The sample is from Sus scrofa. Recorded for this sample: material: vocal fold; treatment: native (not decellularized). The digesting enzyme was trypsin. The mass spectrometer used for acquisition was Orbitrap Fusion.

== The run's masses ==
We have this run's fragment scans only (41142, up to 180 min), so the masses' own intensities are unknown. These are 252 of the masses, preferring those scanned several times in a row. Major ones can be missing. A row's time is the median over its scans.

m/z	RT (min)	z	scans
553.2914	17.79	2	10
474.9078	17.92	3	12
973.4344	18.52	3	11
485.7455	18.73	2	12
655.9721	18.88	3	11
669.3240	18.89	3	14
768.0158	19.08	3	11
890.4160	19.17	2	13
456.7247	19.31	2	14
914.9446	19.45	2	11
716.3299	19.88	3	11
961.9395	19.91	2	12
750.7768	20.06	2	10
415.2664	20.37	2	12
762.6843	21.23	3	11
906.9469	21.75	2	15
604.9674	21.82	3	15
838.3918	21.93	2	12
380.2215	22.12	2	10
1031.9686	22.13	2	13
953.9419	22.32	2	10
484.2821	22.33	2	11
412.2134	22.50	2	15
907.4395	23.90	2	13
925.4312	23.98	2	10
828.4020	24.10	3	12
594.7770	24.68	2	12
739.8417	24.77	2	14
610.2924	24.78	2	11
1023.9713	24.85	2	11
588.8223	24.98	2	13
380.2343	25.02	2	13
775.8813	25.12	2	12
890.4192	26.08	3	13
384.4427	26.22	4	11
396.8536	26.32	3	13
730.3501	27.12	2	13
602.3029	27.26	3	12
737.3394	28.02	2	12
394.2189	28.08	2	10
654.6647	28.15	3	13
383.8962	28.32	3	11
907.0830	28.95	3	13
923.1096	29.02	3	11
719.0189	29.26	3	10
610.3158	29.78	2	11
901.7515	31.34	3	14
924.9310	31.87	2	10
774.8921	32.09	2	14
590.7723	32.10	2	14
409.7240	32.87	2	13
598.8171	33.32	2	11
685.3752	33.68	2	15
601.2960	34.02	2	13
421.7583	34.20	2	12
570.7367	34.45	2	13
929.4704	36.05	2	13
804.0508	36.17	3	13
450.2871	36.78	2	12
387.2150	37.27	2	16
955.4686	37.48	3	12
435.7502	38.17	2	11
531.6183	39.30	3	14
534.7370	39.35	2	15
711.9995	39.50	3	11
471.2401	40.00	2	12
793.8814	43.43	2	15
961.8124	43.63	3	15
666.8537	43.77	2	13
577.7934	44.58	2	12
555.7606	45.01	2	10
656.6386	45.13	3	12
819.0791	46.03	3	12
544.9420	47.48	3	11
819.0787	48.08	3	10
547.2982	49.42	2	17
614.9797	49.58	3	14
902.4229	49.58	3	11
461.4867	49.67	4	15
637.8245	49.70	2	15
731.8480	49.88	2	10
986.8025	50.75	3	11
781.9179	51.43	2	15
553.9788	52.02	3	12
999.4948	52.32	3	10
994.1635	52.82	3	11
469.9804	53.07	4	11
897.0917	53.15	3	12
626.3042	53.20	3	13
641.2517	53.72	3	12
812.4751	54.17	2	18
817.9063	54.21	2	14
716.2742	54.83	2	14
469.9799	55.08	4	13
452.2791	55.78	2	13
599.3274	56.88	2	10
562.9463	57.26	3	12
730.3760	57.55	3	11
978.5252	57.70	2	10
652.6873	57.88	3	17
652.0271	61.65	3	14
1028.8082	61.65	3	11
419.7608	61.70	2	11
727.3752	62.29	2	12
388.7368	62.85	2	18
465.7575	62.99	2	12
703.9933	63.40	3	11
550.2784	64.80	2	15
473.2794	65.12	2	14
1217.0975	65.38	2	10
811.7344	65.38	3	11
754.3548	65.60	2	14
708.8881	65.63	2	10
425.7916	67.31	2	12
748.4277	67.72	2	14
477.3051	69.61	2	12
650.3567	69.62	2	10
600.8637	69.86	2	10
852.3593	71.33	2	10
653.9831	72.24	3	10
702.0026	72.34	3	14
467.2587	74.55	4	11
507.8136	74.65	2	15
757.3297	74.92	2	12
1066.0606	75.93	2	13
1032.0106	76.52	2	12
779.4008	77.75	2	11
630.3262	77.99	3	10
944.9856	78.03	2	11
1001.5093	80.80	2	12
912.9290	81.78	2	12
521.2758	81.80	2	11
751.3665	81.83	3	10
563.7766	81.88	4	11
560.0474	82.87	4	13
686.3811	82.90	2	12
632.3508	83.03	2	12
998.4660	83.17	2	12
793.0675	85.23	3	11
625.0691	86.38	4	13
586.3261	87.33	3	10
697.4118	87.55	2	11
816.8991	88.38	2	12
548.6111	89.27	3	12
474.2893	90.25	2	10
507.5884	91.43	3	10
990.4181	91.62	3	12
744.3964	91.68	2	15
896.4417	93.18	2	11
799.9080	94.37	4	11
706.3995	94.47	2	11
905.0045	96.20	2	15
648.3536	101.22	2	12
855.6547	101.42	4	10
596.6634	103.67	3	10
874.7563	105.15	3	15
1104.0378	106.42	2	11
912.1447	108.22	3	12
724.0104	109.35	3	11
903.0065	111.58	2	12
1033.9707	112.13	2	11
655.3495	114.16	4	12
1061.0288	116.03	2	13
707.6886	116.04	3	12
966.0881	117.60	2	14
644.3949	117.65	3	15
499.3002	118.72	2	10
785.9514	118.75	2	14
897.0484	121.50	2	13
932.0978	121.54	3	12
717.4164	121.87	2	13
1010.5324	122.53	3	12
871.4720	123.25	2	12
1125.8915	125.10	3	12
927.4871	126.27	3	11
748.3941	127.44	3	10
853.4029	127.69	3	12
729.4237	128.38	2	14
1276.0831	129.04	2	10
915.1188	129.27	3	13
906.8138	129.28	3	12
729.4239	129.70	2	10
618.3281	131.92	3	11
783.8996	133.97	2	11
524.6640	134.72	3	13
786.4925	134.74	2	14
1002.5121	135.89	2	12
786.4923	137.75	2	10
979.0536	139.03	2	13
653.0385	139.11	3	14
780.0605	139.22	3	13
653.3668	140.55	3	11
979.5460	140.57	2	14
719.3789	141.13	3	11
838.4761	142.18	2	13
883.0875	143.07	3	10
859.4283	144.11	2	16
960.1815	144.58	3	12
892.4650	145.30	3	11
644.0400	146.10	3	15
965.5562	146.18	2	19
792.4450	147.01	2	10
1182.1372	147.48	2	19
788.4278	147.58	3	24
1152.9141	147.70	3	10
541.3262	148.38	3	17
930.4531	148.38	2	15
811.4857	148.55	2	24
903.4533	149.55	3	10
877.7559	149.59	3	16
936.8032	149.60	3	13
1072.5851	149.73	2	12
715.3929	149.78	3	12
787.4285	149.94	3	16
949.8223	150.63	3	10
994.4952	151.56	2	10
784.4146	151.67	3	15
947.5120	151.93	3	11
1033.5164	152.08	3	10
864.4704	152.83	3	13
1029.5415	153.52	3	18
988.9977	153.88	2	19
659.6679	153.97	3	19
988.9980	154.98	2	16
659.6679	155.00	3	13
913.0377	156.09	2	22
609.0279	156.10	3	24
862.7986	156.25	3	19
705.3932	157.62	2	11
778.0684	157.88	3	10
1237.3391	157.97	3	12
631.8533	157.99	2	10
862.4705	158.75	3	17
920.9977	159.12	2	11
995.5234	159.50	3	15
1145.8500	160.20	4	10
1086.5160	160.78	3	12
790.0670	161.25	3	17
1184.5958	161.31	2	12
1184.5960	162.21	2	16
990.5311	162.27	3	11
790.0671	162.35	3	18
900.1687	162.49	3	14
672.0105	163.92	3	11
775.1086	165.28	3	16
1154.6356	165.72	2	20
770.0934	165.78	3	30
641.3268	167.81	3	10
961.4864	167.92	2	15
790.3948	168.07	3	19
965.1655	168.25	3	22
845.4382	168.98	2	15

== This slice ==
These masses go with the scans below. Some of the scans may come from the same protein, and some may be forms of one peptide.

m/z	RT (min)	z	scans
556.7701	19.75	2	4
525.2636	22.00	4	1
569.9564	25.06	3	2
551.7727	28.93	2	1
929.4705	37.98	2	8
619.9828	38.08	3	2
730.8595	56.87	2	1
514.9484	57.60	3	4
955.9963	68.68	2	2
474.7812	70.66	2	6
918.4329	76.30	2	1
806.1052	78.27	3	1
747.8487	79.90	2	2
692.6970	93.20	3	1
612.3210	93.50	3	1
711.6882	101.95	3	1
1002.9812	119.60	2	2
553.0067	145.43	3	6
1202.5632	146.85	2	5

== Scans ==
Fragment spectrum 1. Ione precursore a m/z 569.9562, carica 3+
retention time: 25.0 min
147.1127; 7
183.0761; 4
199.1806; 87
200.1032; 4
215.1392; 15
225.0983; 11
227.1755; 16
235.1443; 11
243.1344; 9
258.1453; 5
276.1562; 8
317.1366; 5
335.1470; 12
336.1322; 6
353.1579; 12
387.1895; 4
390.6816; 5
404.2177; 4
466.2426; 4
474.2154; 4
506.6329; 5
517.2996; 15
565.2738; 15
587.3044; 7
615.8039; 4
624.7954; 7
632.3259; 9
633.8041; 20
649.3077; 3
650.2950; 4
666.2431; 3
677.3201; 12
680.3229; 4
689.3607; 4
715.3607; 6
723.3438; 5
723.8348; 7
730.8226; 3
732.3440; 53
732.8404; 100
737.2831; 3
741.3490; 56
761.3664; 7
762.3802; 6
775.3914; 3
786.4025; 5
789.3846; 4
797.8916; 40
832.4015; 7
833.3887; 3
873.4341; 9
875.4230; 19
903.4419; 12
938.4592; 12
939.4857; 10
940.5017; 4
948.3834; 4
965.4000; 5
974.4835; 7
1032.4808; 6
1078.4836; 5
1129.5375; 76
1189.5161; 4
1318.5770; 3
Ranking:
- LIQSHPEAAEDLQEK (0.99)
From: Spectrin alpha chain, non-erythrocytic 1 (SPTAN1, A0A8D1ZZX4)
Assignments:
- y13-NH3++, 732.84
- a2, 199.18
- y10, 1129.54
- y13++, 741.35
- y13-H2O++, 732.34
- y14++, 797.89
- y11++, 633.80
- b2, 227.18
- y4, 517.30
- y10++, 565.27
- y8, 903.44
- QSH-H2O internal, 335.15
- y12++, 677.32
- QSH internal, 353.16
- SH internal, 225.10
- y5, 632.33
- y2, 276.16
- y6, 761.37
- y1, 147.11
- y7, 832.40
- y11-H2O++, 624.80
- y9, 1032.48
- y2-H2O, 258.15
- IQSH internal, 466.24
- y14-NH3++, 789.38
- y3, 404.22
- y3-NH3, 387.19

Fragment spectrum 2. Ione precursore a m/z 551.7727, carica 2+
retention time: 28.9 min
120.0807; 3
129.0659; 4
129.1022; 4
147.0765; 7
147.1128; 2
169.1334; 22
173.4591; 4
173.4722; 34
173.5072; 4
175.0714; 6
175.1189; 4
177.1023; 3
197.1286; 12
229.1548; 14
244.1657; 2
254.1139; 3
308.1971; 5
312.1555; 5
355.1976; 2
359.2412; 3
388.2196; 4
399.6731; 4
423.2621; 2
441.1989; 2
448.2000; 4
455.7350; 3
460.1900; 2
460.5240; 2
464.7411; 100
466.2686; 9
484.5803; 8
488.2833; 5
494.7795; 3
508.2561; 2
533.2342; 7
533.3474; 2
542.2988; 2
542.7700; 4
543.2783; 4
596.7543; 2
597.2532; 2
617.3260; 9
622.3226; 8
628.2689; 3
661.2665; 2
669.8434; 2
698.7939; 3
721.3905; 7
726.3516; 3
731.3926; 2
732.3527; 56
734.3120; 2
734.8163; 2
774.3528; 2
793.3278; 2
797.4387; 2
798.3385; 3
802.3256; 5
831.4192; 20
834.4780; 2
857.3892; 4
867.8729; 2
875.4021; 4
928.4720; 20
Ranking:
- SSPVDEEALR (0.99)
From: Angiotensinogen (A0A8D0SIG4)
Assignments:
- y8++, 464.74
- y6, 732.35
- PV-CO internal, 169.13
- y7, 831.42
- y8, 928.47
- PV internal, 197.13
- y5, 617.33
- a2, 147.08
- b2, 175.07
- y4, 488.28
- PVD internal, 312.16
- precursor-H2O++, 542.77
- y1, 175.12
- b3-H2O, 254.11
- y3, 359.24
- y8-H2O++, 455.74
- y9++, 508.26
- b6-H2O, 597.25
- PVDE internal, 441.20

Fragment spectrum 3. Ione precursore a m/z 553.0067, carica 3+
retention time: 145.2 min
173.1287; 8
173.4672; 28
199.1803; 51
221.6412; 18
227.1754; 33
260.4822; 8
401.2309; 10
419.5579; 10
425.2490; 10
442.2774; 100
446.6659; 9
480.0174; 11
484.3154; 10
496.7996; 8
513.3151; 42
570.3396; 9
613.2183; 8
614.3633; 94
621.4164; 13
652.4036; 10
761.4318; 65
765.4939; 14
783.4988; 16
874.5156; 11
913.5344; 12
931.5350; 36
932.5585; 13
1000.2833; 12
Ranking:
- LLLSTVVGLFTAPGLR (0.90)
From: Angiotensinogen (A0A8D0SIG4)
Assignments:
- y4, 442.28
- y6, 614.36
- y7, 761.43
- a2, 199.18
- y5, 513.32
- y9, 931.54
- b2, 227.18
- y4++, 221.64
- b8, 783.50
- b8-H2O, 765.49
- y9-H2O, 913.53
- y8, 874.52
- y4-NH3, 425.25

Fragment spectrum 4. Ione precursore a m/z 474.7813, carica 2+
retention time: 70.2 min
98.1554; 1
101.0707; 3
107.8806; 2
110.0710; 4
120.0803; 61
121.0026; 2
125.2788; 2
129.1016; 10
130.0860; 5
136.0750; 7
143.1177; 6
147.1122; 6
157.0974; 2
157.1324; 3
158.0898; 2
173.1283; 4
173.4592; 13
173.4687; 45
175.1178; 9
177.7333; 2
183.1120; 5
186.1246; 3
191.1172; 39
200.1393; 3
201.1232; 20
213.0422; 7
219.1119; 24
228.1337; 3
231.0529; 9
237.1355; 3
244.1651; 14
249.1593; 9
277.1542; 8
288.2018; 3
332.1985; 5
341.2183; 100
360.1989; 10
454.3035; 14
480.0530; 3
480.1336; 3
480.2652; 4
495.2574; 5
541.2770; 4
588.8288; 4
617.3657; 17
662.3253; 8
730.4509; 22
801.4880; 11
Ranking:
- FAIYLPPK (0.99)
From: S-formylglutathione hydrolase (ESD, Q9GJT2)
Assignments:
- y3, 341.22
- immonium F, 120.08
- a2, 191.12
- b2, 219.11
- y6, 730.45
- y5, 617.37
- y4, 454.30
- y2, 244.17
- y7, 801.49
- y1-H2O, 129.10
- IY-CO internal, 249.16
- IY internal, 277.15
- immonium Y, 136.08
- y1, 147.11
- b4, 495.26
- b3, 332.20
- y1-NH3, 130.09

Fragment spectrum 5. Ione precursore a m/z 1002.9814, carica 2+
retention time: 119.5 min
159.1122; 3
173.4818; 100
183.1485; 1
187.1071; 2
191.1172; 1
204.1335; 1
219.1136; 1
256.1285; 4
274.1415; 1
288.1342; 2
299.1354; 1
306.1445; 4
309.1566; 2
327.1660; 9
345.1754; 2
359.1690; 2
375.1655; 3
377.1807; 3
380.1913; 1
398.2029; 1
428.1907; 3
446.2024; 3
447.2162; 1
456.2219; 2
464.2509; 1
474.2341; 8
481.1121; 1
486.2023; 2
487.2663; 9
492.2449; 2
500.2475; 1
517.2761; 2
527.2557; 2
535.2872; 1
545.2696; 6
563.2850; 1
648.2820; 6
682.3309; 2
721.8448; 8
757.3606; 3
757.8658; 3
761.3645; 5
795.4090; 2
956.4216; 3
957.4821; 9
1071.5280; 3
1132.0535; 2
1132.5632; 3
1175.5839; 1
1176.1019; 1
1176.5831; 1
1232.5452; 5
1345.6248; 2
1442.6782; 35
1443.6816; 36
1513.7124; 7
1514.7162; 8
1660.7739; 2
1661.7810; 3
Ranking:
- SVSAFAPIC[Carboxymethyl]NPVLC[Carboxymethyl]PWGK (0.99)
From: S-formylglutathione hydrolase (ESD, Q9GJT2)
Assignments:
- y12 iso1, 1443.68
- y12, 1442.68
- y4, 487.27
- y8, 957.48
- b4-H2O, 327.17
- y13 iso1, 1514.72
- b5-H2O, 474.23
- y12++, 721.84
- y13, 1513.71
- y5, 648.28
- b6-H2O, 545.27
- y6, 761.36
- y10, 1232.55
- SAF internal, 306.14
- b3-H2O, 256.13
- y9, 1071.53
- a2, 159.11
- y14 iso1, 1661.78
- y13++ iso1, 757.87
- SAFA internal, 377.18
- y13++, 757.36
- b2, 187.11
- b5, 492.24
- PIC[Carboxymethyl]N internal, 486.20
- b4, 345.18
- y11, 1345.62
- SAF-H2O internal, 288.13
- y14, 1660.77
- a6, 535.29
- b3, 274.14
- y2, 204.13
- a5, 464.25
- b6, 563.29

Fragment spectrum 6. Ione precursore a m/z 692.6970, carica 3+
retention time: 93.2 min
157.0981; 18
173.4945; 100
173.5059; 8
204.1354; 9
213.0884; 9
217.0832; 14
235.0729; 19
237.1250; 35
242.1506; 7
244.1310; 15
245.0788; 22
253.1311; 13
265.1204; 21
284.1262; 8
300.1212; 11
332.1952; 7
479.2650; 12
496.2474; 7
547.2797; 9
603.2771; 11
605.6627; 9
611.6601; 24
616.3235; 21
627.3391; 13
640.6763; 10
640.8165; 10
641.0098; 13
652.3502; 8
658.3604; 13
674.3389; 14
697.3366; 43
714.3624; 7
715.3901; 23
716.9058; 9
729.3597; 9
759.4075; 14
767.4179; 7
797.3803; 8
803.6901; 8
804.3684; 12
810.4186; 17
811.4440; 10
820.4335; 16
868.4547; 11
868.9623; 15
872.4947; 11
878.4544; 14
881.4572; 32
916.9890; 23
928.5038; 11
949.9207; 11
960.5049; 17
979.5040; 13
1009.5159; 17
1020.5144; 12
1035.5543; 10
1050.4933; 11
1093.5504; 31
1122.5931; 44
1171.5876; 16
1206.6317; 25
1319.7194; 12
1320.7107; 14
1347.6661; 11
Ranking:
- GVSPDSTLLLNTYVHFQGK (0.99)
From: Angiotensinogen (A0A8D0SIG4)
Assignments:
- y9, 1093.55
- y10, 1206.63
- y16+++, 611.66
- y16++, 916.99
- y6, 715.39
- y5, 616.32
- b2, 157.10
- y17++, 960.50
- b3, 244.13
- y15++ iso1, 868.96
- y7, 878.45
- PDSTLL internal, 627.34
- y8, 979.50
- y4, 479.27
- y11, 1319.72
- y15++, 868.45
- SPD internal, 300.12
- y2, 204.14
- y9++, 547.28
- y12++, 716.91
- y3, 332.20

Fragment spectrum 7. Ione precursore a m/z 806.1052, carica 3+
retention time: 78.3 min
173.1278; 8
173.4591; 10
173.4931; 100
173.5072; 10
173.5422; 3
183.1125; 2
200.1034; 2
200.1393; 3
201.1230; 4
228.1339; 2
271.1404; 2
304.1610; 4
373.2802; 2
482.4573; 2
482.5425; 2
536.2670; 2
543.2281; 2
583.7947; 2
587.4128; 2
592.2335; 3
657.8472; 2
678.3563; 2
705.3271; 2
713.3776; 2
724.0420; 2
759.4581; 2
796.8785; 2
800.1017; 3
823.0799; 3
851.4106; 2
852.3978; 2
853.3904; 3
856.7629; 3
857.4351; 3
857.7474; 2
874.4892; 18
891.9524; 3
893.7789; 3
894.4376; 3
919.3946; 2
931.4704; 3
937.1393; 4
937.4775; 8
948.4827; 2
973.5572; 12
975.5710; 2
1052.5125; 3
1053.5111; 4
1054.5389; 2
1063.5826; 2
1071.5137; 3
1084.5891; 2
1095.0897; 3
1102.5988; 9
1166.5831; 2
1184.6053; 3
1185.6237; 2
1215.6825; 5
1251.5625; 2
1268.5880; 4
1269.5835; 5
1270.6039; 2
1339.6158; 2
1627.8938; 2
Ranking:
- QVANM[Oxidation]TKPTTIIEVN[Deamidated]GDTIIIK (0.85)
From: Fatty acid-binding protein, heart (FABP3, O02772)
Assignments:
- y8, 874.49
- y9, 973.56
- y10, 1102.60
- y11, 1215.68
- y20++, 1095.09
- a2, 200.14
- b11-NH3, 1184.61
- precursor-H2O+++, 800.10
- b10-NH3, 1071.51
- y3, 373.28
- y7, 759.46
- y5, 587.41
- y10-H2O, 1084.59
- b2, 228.13
- b5-NH3, 543.23
- b13-H2O++, 713.38

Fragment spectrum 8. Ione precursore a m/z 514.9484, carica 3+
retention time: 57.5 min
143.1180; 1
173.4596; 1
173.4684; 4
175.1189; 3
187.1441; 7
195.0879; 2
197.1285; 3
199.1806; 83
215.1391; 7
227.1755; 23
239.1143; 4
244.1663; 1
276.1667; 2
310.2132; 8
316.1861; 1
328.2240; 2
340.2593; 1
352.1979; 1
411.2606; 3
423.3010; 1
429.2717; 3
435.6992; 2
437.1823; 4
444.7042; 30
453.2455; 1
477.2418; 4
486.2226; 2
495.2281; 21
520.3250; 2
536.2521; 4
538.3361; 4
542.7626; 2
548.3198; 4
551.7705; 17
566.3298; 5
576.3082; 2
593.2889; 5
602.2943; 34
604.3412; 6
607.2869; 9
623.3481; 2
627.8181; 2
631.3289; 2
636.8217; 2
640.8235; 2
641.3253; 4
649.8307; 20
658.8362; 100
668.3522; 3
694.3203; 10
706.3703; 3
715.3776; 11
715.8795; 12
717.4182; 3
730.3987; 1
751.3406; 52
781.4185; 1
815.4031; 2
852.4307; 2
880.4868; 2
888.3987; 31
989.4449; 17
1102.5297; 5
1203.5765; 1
Ranking:
- LILTLTHGSAVC[Carboxymethyl]TR (0.99)
From: Fatty acid-binding protein, heart (FABP3, O02772)
Assignments:
- y12++, 658.84
- a2, 199.18
- y7, 751.34
- y11++, 602.29
- y8, 888.40
- y8++, 444.70
- b2, 227.18
- y9++, 495.23
- y12-H2O++, 649.83
- y9, 989.44
- y10++, 551.77
- y13++ iso1, 715.88
- y13++, 715.38
- y6, 694.32
- y5, 607.29
- ILT-H2O internal, 310.21
- LT internal, 215.14
- LT-CO internal, 187.14
- y10, 1102.53
- y11-H2O++, 593.29
- y3, 437.18
- TH internal, 239.11
- y4, 536.25
- LT-H2O internal, 197.13
- LTLT internal, 429.27
- y1, 175.12
- y13-H2O++, 706.37
- y10-H2O++, 542.76
- y9-H2O++, 486.22
- y2, 276.17
- HG internal, 195.09
- ILT internal, 328.22
- y8-H2O++, 435.70
- TLT internal, 316.19
- y11, 1203.58
- TLTH internal, 453.25
- LTH internal, 352.20
- b4-H2O, 423.30
- b3, 340.26

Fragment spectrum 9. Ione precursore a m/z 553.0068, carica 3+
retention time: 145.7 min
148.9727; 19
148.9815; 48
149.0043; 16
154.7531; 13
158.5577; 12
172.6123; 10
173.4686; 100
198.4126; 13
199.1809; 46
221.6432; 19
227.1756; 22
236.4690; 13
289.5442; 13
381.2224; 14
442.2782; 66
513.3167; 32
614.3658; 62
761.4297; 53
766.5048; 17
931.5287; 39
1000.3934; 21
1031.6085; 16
The same precursor as scan 3 and at about the same time. The peaks in common include scan 3's b2, y4, y4++, y5, y6, y7 and y9.
Ranking:
- LLLSTVVGLFTAPGLR (0.90)
From: Angiotensinogen (A0A8D0SIG4)
Assignments:
- y4, 442.28
- y6, 614.37
- y7, 761.43
- a2, 199.18
- y9, 931.53
- y5, 513.32
- b2, 227.18
- y4++, 221.64
- y7++, 381.22

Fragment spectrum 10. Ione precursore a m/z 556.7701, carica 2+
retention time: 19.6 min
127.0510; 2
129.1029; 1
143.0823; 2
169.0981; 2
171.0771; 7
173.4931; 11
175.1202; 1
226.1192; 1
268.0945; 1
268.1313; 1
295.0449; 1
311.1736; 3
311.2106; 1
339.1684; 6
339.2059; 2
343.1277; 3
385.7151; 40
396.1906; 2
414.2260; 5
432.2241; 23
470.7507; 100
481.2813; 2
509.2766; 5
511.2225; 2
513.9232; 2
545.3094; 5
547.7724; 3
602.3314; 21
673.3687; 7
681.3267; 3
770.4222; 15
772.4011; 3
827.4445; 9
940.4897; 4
Ranking:
- GDP[Oxidation]GPAGLP[Oxidation]GSR (0.75)
From: Collagen type V alpha 2 chain (COL5A2, A0A8D0XNT6), if the peptide is right
Assignments:
- y10++, 470.75
- y8++, 385.72
- y4, 432.22
- y6, 602.33
- y8, 770.42
- y9, 827.44
- y7, 673.37
- P[Oxidation]G internal, 171.08
- P[Oxidation]GPA internal, 339.17
- y9++, 414.23
- P[Oxidation]GPAGL internal, 509.28
- y5, 545.31
- y10, 940.49
- b4, 343.13
- b8, 681.33
- precursor-H2O++, 547.77
- b6, 511.22
- P[Oxidation]G-CO internal, 143.08
- P[Oxidation]GPAG internal, 396.19
- PAGL internal, 339.21
- PA internal, 169.10
- P[Oxidation]GP internal, 268.13
- b3-H2O, 268.09
- y1, 175.12
- GPA internal, 226.12

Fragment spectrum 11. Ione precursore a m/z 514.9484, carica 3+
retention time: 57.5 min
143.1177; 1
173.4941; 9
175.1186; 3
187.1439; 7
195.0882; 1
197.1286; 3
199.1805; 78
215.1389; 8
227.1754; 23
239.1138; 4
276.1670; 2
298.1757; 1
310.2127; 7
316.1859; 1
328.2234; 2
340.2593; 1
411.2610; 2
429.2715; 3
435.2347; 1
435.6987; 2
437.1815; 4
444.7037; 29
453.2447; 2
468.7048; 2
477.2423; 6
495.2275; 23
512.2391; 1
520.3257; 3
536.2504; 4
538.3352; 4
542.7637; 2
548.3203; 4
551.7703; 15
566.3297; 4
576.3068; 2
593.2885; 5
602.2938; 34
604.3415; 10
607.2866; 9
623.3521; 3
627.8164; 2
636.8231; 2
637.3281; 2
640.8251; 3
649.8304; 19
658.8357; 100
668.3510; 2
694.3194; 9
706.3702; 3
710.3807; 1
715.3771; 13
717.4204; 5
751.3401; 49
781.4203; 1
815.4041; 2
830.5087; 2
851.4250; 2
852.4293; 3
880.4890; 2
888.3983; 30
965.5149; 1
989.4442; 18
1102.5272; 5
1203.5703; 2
Same precursor as scan 8 and at about the same time. Recurring here: scan 8's y9, y9++, y10, y10++, y11, y11++, y12++ and y13++.
Ranking:
- LILTLTHGSAVC[Carboxymethyl]TR (0.99)
From: Fatty acid-binding protein, heart (FABP3, O02772)
Assignments:
- y12++, 658.84
- a2, 199.18
- y7, 751.34
- y11++, 602.29
- y8, 888.40
- y8++, 444.70
- b2, 227.18
- y9++, 495.23
- y12-H2O++, 649.83
- y9, 989.44
- y10++, 551.77
- y13++, 715.38
- y6, 694.32
- y5, 607.29
- LT internal, 215.14
- ILT-H2O internal, 310.21
- LT-CO internal, 187.14
- y11-H2O++, 593.29
- y10, 1102.53
- y4, 536.25
- y3, 437.18
- TH internal, 239.11
- LTLT internal, 429.27
- y13-H2O++, 706.37
- LT-H2O internal, 197.13
- y1, 175.12
- y2, 276.17
- y8-H2O++, 435.70
- y10-H2O++, 542.76
- ILT internal, 328.22
- y11, 1203.57
- TLTH internal, 453.24
- TLT internal, 316.19
- HG internal, 195.09
- b3, 340.26
- TLT-H2O internal, 298.18

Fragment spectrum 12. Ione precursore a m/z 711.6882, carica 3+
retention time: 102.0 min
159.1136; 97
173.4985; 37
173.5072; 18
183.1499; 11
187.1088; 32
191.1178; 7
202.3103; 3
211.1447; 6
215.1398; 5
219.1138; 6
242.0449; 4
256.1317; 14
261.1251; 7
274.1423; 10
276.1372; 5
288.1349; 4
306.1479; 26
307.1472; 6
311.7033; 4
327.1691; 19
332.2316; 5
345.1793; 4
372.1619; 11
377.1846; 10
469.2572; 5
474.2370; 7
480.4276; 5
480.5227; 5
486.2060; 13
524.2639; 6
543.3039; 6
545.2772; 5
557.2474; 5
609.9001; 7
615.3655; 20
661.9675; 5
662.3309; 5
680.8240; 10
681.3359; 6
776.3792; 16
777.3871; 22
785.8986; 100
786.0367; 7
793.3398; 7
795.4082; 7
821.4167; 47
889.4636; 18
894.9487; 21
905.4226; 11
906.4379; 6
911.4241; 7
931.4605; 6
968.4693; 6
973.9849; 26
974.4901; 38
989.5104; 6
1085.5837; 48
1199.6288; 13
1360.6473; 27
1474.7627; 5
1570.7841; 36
Against scan 5, this peptide measures about 128.09 Da heavier. Shared peaks include scan 5's b2, b3 and b4. Moved by the same mass: scan 5's y2 to 332.23 (y3 here), y4 to 615.37 (y5 here), y5 to 776.38 (y6 here), y6 to 889.46 (y7 here), y8 to 1085.58 (y9 here).
Ranking:
- SVSAFAPIC[Carboxymethyl]NPVLC[Carboxymethyl]PWGKK (0.99)
From: S-formylglutathione hydrolase (ESD, Q9GJT2)
Assignments:
- y13++, 785.90
- a2, 159.11
- y9, 1085.58
- y14++, 821.42
- y17++ iso1, 974.49
- y13, 1570.78
- b2, 187.11
- y11, 1360.65
- y17++, 973.98
- SAF internal, 306.15
- y13-NH3++, 777.39
- y15++, 894.95
- y5, 615.37
- b4-H2O, 327.17
- y7, 889.46
- y6, 776.38
- b3-H2O, 256.13
- y10, 1199.63
- PIC[Carboxymethyl]N internal, 486.21
- PIC[Carboxymethyl] internal, 372.16
- PI-CO internal, 183.15
- SAFA internal, 377.18
- b3, 274.14
- y11++, 680.82
- b5-H2O, 474.24
- AF-CO internal, 191.12
- AF internal, 219.11
- PI internal, 211.14
- y9++, 543.30
- PWGK internal, 469.26
- y3, 332.23
- b6-H2O, 545.28
- b4, 345.18
- SAF-H2O internal, 288.13

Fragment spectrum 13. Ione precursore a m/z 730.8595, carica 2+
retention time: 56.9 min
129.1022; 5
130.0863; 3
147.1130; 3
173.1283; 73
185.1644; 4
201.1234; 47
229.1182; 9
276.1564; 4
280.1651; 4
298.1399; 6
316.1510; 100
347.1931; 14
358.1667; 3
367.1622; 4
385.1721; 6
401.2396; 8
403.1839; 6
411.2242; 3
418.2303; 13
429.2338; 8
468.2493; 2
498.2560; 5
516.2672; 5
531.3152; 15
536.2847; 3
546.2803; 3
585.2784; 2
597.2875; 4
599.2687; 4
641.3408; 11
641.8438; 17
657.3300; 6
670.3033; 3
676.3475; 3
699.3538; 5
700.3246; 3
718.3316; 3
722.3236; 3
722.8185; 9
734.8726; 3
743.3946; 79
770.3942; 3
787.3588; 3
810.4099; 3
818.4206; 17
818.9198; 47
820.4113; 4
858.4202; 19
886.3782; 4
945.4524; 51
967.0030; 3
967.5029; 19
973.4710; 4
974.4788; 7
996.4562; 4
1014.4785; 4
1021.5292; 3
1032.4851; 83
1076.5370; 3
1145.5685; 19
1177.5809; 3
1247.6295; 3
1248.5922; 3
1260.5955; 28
Ranking:
- SLDLSSDPDLAAEK (0.99)
From: Angiotensinogen (A0A8D0SIG4)
Assignments:
- b3, 316.15
- y10, 1032.49
- y7, 743.39
- a2, 173.13
- y9, 945.45
- b2, 201.12
- y12, 1260.60
- y11, 1145.57
- y8, 858.42
- y5, 531.32
- y3, 347.19
- y4, 418.23
- LD internal, 229.12
- b4, 429.23
- a4, 401.24
- b3-H2O, 298.14
- DLSS internal, 403.18
- b5, 516.27
- b5-H2O, 498.26
- y1-H2O, 129.10
- PDLAAE internal, 597.29
- y2, 276.16
- y10-H2O, 1014.48
- y1, 147.11
- b7, 718.33
- b4-H2O, 411.22
- y1-NH3, 130.09
- PDLAA internal, 468.25

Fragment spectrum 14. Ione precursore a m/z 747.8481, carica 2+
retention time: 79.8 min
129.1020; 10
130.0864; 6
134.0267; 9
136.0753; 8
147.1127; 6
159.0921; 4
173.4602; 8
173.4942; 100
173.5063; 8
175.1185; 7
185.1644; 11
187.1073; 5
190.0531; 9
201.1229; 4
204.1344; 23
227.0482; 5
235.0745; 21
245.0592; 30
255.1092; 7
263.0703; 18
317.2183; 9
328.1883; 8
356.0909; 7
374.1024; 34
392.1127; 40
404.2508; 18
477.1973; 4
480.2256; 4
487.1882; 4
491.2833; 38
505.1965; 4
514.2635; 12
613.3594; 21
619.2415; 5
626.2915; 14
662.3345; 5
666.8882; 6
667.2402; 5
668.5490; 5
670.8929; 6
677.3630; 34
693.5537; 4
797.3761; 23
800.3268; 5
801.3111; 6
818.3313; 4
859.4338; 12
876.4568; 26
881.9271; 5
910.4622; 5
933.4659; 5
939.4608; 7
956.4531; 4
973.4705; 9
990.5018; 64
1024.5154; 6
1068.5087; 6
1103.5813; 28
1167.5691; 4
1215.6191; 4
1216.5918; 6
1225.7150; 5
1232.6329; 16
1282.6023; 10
Ranking:
- C[Carboxymethyl]TELNQAWSSLGK (0.99)
From: Spectrin alpha chain, non-erythrocytic 1 (SPTAN1, A0A8D1ZZX4)
Assignments:
- y9, 990.50
- b3, 392.11
- y5, 491.28
- y6, 677.36
- b3-H2O, 374.10
- b2-H2O, 245.06
- y10, 1103.58
- y8, 876.46
- y2, 204.13
- a2, 235.07
- y4, 404.25
- b2, 263.07
- y11, 1232.63
- y8-NH3, 859.43
- y1-H2O, 129.10
- a1, 134.03
- y3, 317.22
- y9-NH3, 973.47
- y1-NH3, 130.09
- y1, 147.11
- b7-NH3, 801.31
- y2-NH3, 187.11
- b5, 619.24
- b7-H2O, 800.33
- SL internal, 201.12
- b4, 505.20
- immonium W, 159.09
- b4-H2O, 487.19
- b7, 818.33

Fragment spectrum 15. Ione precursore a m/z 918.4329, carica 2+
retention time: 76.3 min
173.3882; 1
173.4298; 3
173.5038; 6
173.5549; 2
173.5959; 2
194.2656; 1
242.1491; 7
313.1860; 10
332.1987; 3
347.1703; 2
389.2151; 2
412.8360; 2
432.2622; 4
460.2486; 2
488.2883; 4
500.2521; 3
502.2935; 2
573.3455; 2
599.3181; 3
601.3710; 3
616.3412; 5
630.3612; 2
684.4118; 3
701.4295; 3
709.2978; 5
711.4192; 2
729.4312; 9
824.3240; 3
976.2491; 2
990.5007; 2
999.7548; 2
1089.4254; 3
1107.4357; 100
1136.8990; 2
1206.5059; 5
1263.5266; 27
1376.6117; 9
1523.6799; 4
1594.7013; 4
Ranking:
- LQAFLGVPGEDQGC[Carboxymethyl]TSR (0.99)
From: Angiotensinogen (A0A8D0SIG4)
Assignments:
- y10, 1107.44
- y12, 1263.53
- b3, 313.19
- y13, 1376.61
- b7, 729.43
- b2, 242.15
- y6, 709.30
- y11, 1206.51
- a4, 432.26
- y15, 1594.70
- y14, 1523.68
- y7, 824.32
- a7, 701.43
- y10-H2O, 1089.43
- AFL internal, 332.20
- AFLG internal, 389.22
- b5, 573.35
- QAF internal, 347.17
- b7-H2O, 711.42
- b6, 630.36
- b4, 460.25

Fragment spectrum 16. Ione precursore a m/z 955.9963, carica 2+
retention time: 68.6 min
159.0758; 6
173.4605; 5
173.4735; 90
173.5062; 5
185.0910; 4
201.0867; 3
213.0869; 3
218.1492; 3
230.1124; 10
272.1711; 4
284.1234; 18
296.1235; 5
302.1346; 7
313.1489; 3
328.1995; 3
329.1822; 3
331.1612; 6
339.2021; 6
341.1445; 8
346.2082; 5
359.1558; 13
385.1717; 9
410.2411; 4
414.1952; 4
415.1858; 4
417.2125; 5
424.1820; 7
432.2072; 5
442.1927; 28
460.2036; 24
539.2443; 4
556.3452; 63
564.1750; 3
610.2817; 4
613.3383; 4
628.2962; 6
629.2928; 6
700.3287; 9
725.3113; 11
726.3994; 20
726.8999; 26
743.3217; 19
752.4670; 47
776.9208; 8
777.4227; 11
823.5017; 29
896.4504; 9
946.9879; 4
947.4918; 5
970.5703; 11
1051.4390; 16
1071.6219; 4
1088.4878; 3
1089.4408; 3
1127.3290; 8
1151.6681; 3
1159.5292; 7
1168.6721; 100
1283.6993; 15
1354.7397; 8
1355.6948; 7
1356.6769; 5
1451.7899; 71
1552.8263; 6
Ranking:
- TGAETPADPTFAPVPIQAK (0.99)
From: Angiotensinogen (A0A8D0SIG4)
Assignments:
- y11, 1168.67
- y14, 1451.79
- y5, 556.35
- y7, 752.47
- y8, 823.50
- b5-H2O, 442.19
- y14++ iso1, 726.90
- b5, 460.20
- y14++, 726.40
- b8, 743.32
- PAD internal, 284.12
- y12, 1283.70
- b4, 359.16
- b8-H2O, 725.31
- y9, 970.57
- y15++ iso1, 777.42
- b3, 230.11
- TPAD internal, 385.17
- y15++, 776.92
- b4-H2O, 341.14
- y13, 1354.74
- b12, 1159.53
- AET internal, 302.13
- b2, 159.08
- a4, 331.16
- PADPTF internal, 629.29
- b7, 628.30
- PIQ internal, 339.20
- y15, 1552.83
- y3, 346.21
- PTFA internal, 417.21
- precursor-NH3++, 947.49
- a5, 432.21
- DP-CO internal, 185.09
- b6-H2O, 539.24
- PTFAPV internal, 613.34
- y10, 1071.62
- PIQA internal, 410.24
- precursor-H2O++, 946.99
- b7-H2O, 610.28
- AE internal, 201.09
- DP internal, 213.09
- y2, 218.15
- b11, 1088.49
- y3-NH3, 329.18
- y3-H2O, 328.20

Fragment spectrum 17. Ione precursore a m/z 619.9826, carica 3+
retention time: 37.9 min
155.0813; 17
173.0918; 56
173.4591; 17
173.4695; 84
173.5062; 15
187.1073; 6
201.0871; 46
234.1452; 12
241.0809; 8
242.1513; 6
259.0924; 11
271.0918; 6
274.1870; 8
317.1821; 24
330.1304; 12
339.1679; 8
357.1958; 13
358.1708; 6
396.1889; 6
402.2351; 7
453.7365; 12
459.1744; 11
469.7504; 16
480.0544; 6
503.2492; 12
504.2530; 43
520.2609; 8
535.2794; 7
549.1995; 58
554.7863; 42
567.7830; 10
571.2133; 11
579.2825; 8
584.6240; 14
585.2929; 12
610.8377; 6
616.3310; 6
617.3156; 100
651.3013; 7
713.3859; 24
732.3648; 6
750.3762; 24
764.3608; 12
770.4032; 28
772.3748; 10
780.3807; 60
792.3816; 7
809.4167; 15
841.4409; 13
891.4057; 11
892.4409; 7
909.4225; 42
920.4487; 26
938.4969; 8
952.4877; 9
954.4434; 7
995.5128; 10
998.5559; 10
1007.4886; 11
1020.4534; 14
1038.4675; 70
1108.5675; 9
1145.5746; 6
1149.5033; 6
Ranking:
- VGPP[Oxidation]GPTGAP[Oxidation]GPAGPLGEP[Oxidation]GK (0.35)
From: Collagen type V alpha 2 chain (COL5A2, A0A8D0XNT6), if the peptide is right
Assignments:
- y12++, 554.79
- y8, 770.40
- b11, 920.45
- y3, 317.18
- b9, 750.38
- y7, 713.39
- y10++, 469.75
- y7++, 357.20
- y9, 841.44
- y5, 503.25
- y11, 995.51
- y12, 1108.57
- AP[Oxidation]GP internal, 339.17
- y10, 938.50
- b14, 1145.57
- y6, 616.33
- P[Oxidation]GPAG internal, 396.19
- y2-NH3, 187.11
- b9-H2O, 732.36

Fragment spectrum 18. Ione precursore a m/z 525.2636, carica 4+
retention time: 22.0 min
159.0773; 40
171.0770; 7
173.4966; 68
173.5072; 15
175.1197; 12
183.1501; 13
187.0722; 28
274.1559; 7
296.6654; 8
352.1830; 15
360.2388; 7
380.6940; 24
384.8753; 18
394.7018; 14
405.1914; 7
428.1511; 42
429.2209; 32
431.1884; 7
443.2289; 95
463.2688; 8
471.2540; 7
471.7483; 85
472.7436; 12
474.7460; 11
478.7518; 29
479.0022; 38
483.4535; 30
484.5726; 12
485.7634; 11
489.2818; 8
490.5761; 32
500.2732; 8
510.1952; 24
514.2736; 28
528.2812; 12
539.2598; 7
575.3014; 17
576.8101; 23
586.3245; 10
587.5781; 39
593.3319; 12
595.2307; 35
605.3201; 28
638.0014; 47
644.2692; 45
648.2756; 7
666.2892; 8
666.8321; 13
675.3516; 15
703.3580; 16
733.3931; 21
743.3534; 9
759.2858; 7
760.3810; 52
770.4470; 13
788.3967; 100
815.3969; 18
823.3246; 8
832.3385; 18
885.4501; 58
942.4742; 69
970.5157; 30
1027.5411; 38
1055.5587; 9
Ranking:
- GEP[Oxidation]GPHGIQGPIGPP[Oxidation]GEEGKR (0.70)
From: Collagen type V alpha 2 chain (COL5A2, A0A8D0XNT6), if the peptide is right
Assignments:
- y7, 788.40
- y8++, 443.23
- y9, 942.47
- y8, 885.45
- y19+++, 638.00
- a2, 159.08
- y19++++ iso1, 479.00
- y19++++, 478.75
- b2, 187.07
- y12++, 605.32
- y11++, 576.81
- y11+++, 384.88
- P[Oxidation]GPHGI internal, 575.30
- b15-H2O++, 703.36
- y6, 675.35
- y7++, 394.70
- y1, 175.12
- y10++, 528.28
- y10, 1055.56
- b8-H2O, 743.35
- y4, 489.28
- P[Oxidation]GPH internal, 405.19
- b7, 648.28
- y3, 360.24

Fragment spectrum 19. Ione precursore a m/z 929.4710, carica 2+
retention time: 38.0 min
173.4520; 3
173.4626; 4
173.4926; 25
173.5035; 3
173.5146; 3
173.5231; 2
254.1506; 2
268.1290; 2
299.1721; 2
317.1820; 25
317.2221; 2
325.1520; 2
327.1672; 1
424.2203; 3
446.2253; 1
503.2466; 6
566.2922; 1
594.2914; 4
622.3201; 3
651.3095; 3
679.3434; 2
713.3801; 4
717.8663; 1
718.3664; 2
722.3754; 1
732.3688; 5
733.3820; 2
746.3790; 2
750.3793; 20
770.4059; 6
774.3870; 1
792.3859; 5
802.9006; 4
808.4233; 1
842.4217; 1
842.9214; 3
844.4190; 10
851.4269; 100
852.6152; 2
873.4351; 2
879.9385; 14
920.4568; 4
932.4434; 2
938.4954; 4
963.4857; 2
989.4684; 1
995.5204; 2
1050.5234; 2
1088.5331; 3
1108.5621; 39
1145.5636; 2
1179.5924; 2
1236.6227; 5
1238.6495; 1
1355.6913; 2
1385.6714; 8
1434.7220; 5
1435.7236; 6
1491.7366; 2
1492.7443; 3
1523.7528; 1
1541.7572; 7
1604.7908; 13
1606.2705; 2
Ranking:
- VGPP[Oxidation]GPTGAP[Oxidation]GPAGPLGEP[Oxidation]GK (0.75)
From: Collagen type V alpha 2 chain (COL5A2, A0A8D0XNT6), if the peptide is right
Assignments:
- y19++, 851.43
- y12, 1108.56
- y3, 317.18
- b9, 750.38
- y20++, 879.94
- y18, 1604.79
- b18, 1541.76
- y16 iso1, 1435.72
- y5, 503.25
- y8, 770.41
- y16, 1434.72
- y14, 1236.62
- b9-H2O, 732.37
- b11, 920.46
- y10, 938.50
- y7, 713.38
- y18++, 802.90
- b5, 424.22
- b7, 622.32
- b13, 1088.53
- y17 iso1, 1492.74
- y19-NH3++, 842.92
- b3, 254.15
- y13, 1179.59
- b14, 1145.56
- GPP[Oxidation] internal, 268.13
- y17, 1491.74
- y3-H2O, 299.17
- y11, 995.52
- b8, 679.34
- b16, 1355.69
- y16++ iso1, 718.37
- y17++, 746.38
- GPP[Oxidation]G internal, 325.15
- y19-H2O++, 842.42
- y4, 446.23
- b18-H2O, 1523.75
- y16++, 717.87
- PTGA internal, 327.17

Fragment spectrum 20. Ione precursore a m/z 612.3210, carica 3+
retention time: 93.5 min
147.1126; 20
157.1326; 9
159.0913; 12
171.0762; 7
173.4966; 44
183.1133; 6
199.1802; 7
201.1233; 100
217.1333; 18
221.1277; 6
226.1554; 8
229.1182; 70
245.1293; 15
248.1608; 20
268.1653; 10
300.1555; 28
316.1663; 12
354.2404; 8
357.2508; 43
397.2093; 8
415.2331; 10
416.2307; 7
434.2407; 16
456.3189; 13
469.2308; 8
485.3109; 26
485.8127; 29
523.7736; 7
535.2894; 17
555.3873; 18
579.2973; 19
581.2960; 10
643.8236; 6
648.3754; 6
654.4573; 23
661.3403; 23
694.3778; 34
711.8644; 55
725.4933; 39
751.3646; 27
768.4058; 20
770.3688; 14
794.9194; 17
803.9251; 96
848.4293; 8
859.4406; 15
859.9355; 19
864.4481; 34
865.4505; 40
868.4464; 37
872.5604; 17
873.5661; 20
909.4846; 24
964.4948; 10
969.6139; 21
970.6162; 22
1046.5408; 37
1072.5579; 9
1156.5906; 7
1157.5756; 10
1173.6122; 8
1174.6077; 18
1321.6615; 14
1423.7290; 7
Ranking:
- VEALTFQHNFLTWTK (0.99)
From: Angiotensinogen (A0A8D0SIG4)
Assignments:
- a2, 201.12
- y13++, 803.93
- b2, 229.12
- y11++, 711.86
- y14++, 868.45
- y8, 1046.54
- b3, 300.16
- y7, 909.48
- y10++, 661.34
- y12++, 768.41
- y2, 248.16
- y1, 147.11
- y14-NH3++, 859.94
- y9-NH3++, 579.30
- y9, 1174.61
- y4, 535.29
- y13-H2O++, 794.92
- y3, 434.24
- y14-H2O++, 859.44
- y10, 1321.66
- immonium W, 159.09
- y9-NH3, 1157.58
- y9-H2O, 1156.59
- y3-H2O, 416.23
- y8++, 523.77
- y5, 648.38

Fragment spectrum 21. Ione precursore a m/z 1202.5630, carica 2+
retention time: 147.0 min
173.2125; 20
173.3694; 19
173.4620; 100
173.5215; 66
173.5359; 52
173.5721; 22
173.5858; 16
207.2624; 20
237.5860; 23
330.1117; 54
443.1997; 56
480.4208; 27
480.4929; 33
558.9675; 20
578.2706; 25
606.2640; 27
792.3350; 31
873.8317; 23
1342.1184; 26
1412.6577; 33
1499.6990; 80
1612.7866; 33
Ranking:
- C[Carboxymethyl]PALYWLSGLTC[Carboxymethyl]TEQNFITK (0.90)
From: S-formylglutathione hydrolase (ESD, Q9GJT2)
Assignments:
- y13, 1499.70
- b4, 443.20
- b3, 330.11
- y14, 1612.79
- y12, 1412.66
- b6, 792.34
- b5, 606.26

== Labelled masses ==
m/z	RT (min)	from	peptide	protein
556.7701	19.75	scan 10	GDP[Oxidation]GPAGLP[Oxidation]GSR (uncertain)	COL5A2, if the peptide is right
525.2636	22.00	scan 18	GEP[Oxidation]GPHGIQGPIGPP[Oxidation]GEEGKR (uncertain)	COL5A2, if the peptide is right
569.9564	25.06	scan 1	LIQSHPEAAEDLQEK	SPTAN1
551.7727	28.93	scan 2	SSPVDEEALR	Angiotensinogen (A0A8D0SIG4)
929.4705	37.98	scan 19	VGPP[Oxidation]GPTGAP[Oxidation]GPAGPLGEP[Oxidation]GK (uncertain)	COL5A2, if the peptide is right
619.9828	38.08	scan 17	VGPP[Oxidation]GPTGAP[Oxidation]GPAGPLGEP[Oxidation]GK (only a guess)	COL5A2, if the peptide is right
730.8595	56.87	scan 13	SLDLSSDPDLAAEK	Angiotensinogen (A0A8D0SIG4)
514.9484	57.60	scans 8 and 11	LILTLTHGSAVC[Carboxymethyl]TR	FABP3
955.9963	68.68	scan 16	TGAETPADPTFAPVPIQAK	Angiotensinogen (A0A8D0SIG4)
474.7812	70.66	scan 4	FAIYLPPK	ESD
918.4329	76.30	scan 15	LQAFLGVPGEDQGC[Carboxymethyl]TSR	Angiotensinogen (A0A8D0SIG4)
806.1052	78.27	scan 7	QVANM[Oxidation]TKPTTIIEVN[Deamidated]GDTIIIK	FABP3
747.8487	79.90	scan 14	C[Carboxymethyl]TELNQAWSSLGK	SPTAN1
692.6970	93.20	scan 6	GVSPDSTLLLNTYVHFQGK	Angiotensinogen (A0A8D0SIG4)
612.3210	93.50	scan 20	VEALTFQHNFLTWTK	Angiotensinogen (A0A8D0SIG4)
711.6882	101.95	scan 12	SVSAFAPIC[Carboxymethyl]NPVLC[Carboxymethyl]PWGKK	ESD
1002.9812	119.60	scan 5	SVSAFAPIC[Carboxymethyl]NPVLC[Carboxymethyl]PWGK	ESD
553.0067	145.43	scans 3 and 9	LLLSTVVGLFTAPGLR	Angiotensinogen (A0A8D0SIG4)
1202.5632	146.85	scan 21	C[Carboxymethyl]PALYWLSGLTC[Carboxymethyl]TEQNFITK	ESD

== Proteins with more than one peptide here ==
- Scans 1 and 14: 2 peptides of Spectrin alpha chain, non-erythrocytic 1 (SPTAN1, A0A8D1ZZX4). These scans cover residues 1311-1338 of its 2510 residues.
- Scans 2, 3, 6, 9, 13, 15, 16 and 20: 7 peptides of Angiotensinogen (A0A8D0SIG4). These scans cover residues 48-76, 148-164, 193-208, 227-240, 259-277 and 345-359 of its 500 residues.
- Scans 4, 5, 12 and 21: 4 peptides of S-formylglutathione hydrolase (ESD, Q9GJT2). These scans cover residues 32-39, 45-64 and 168-186 of its 282 residues.
- Scans 7, 8 and 11: 2 peptides of Fatty acid-binding protein, heart (FABP3, O02772). These scans cover residues 32-53 and 114-127 of its 133 residues.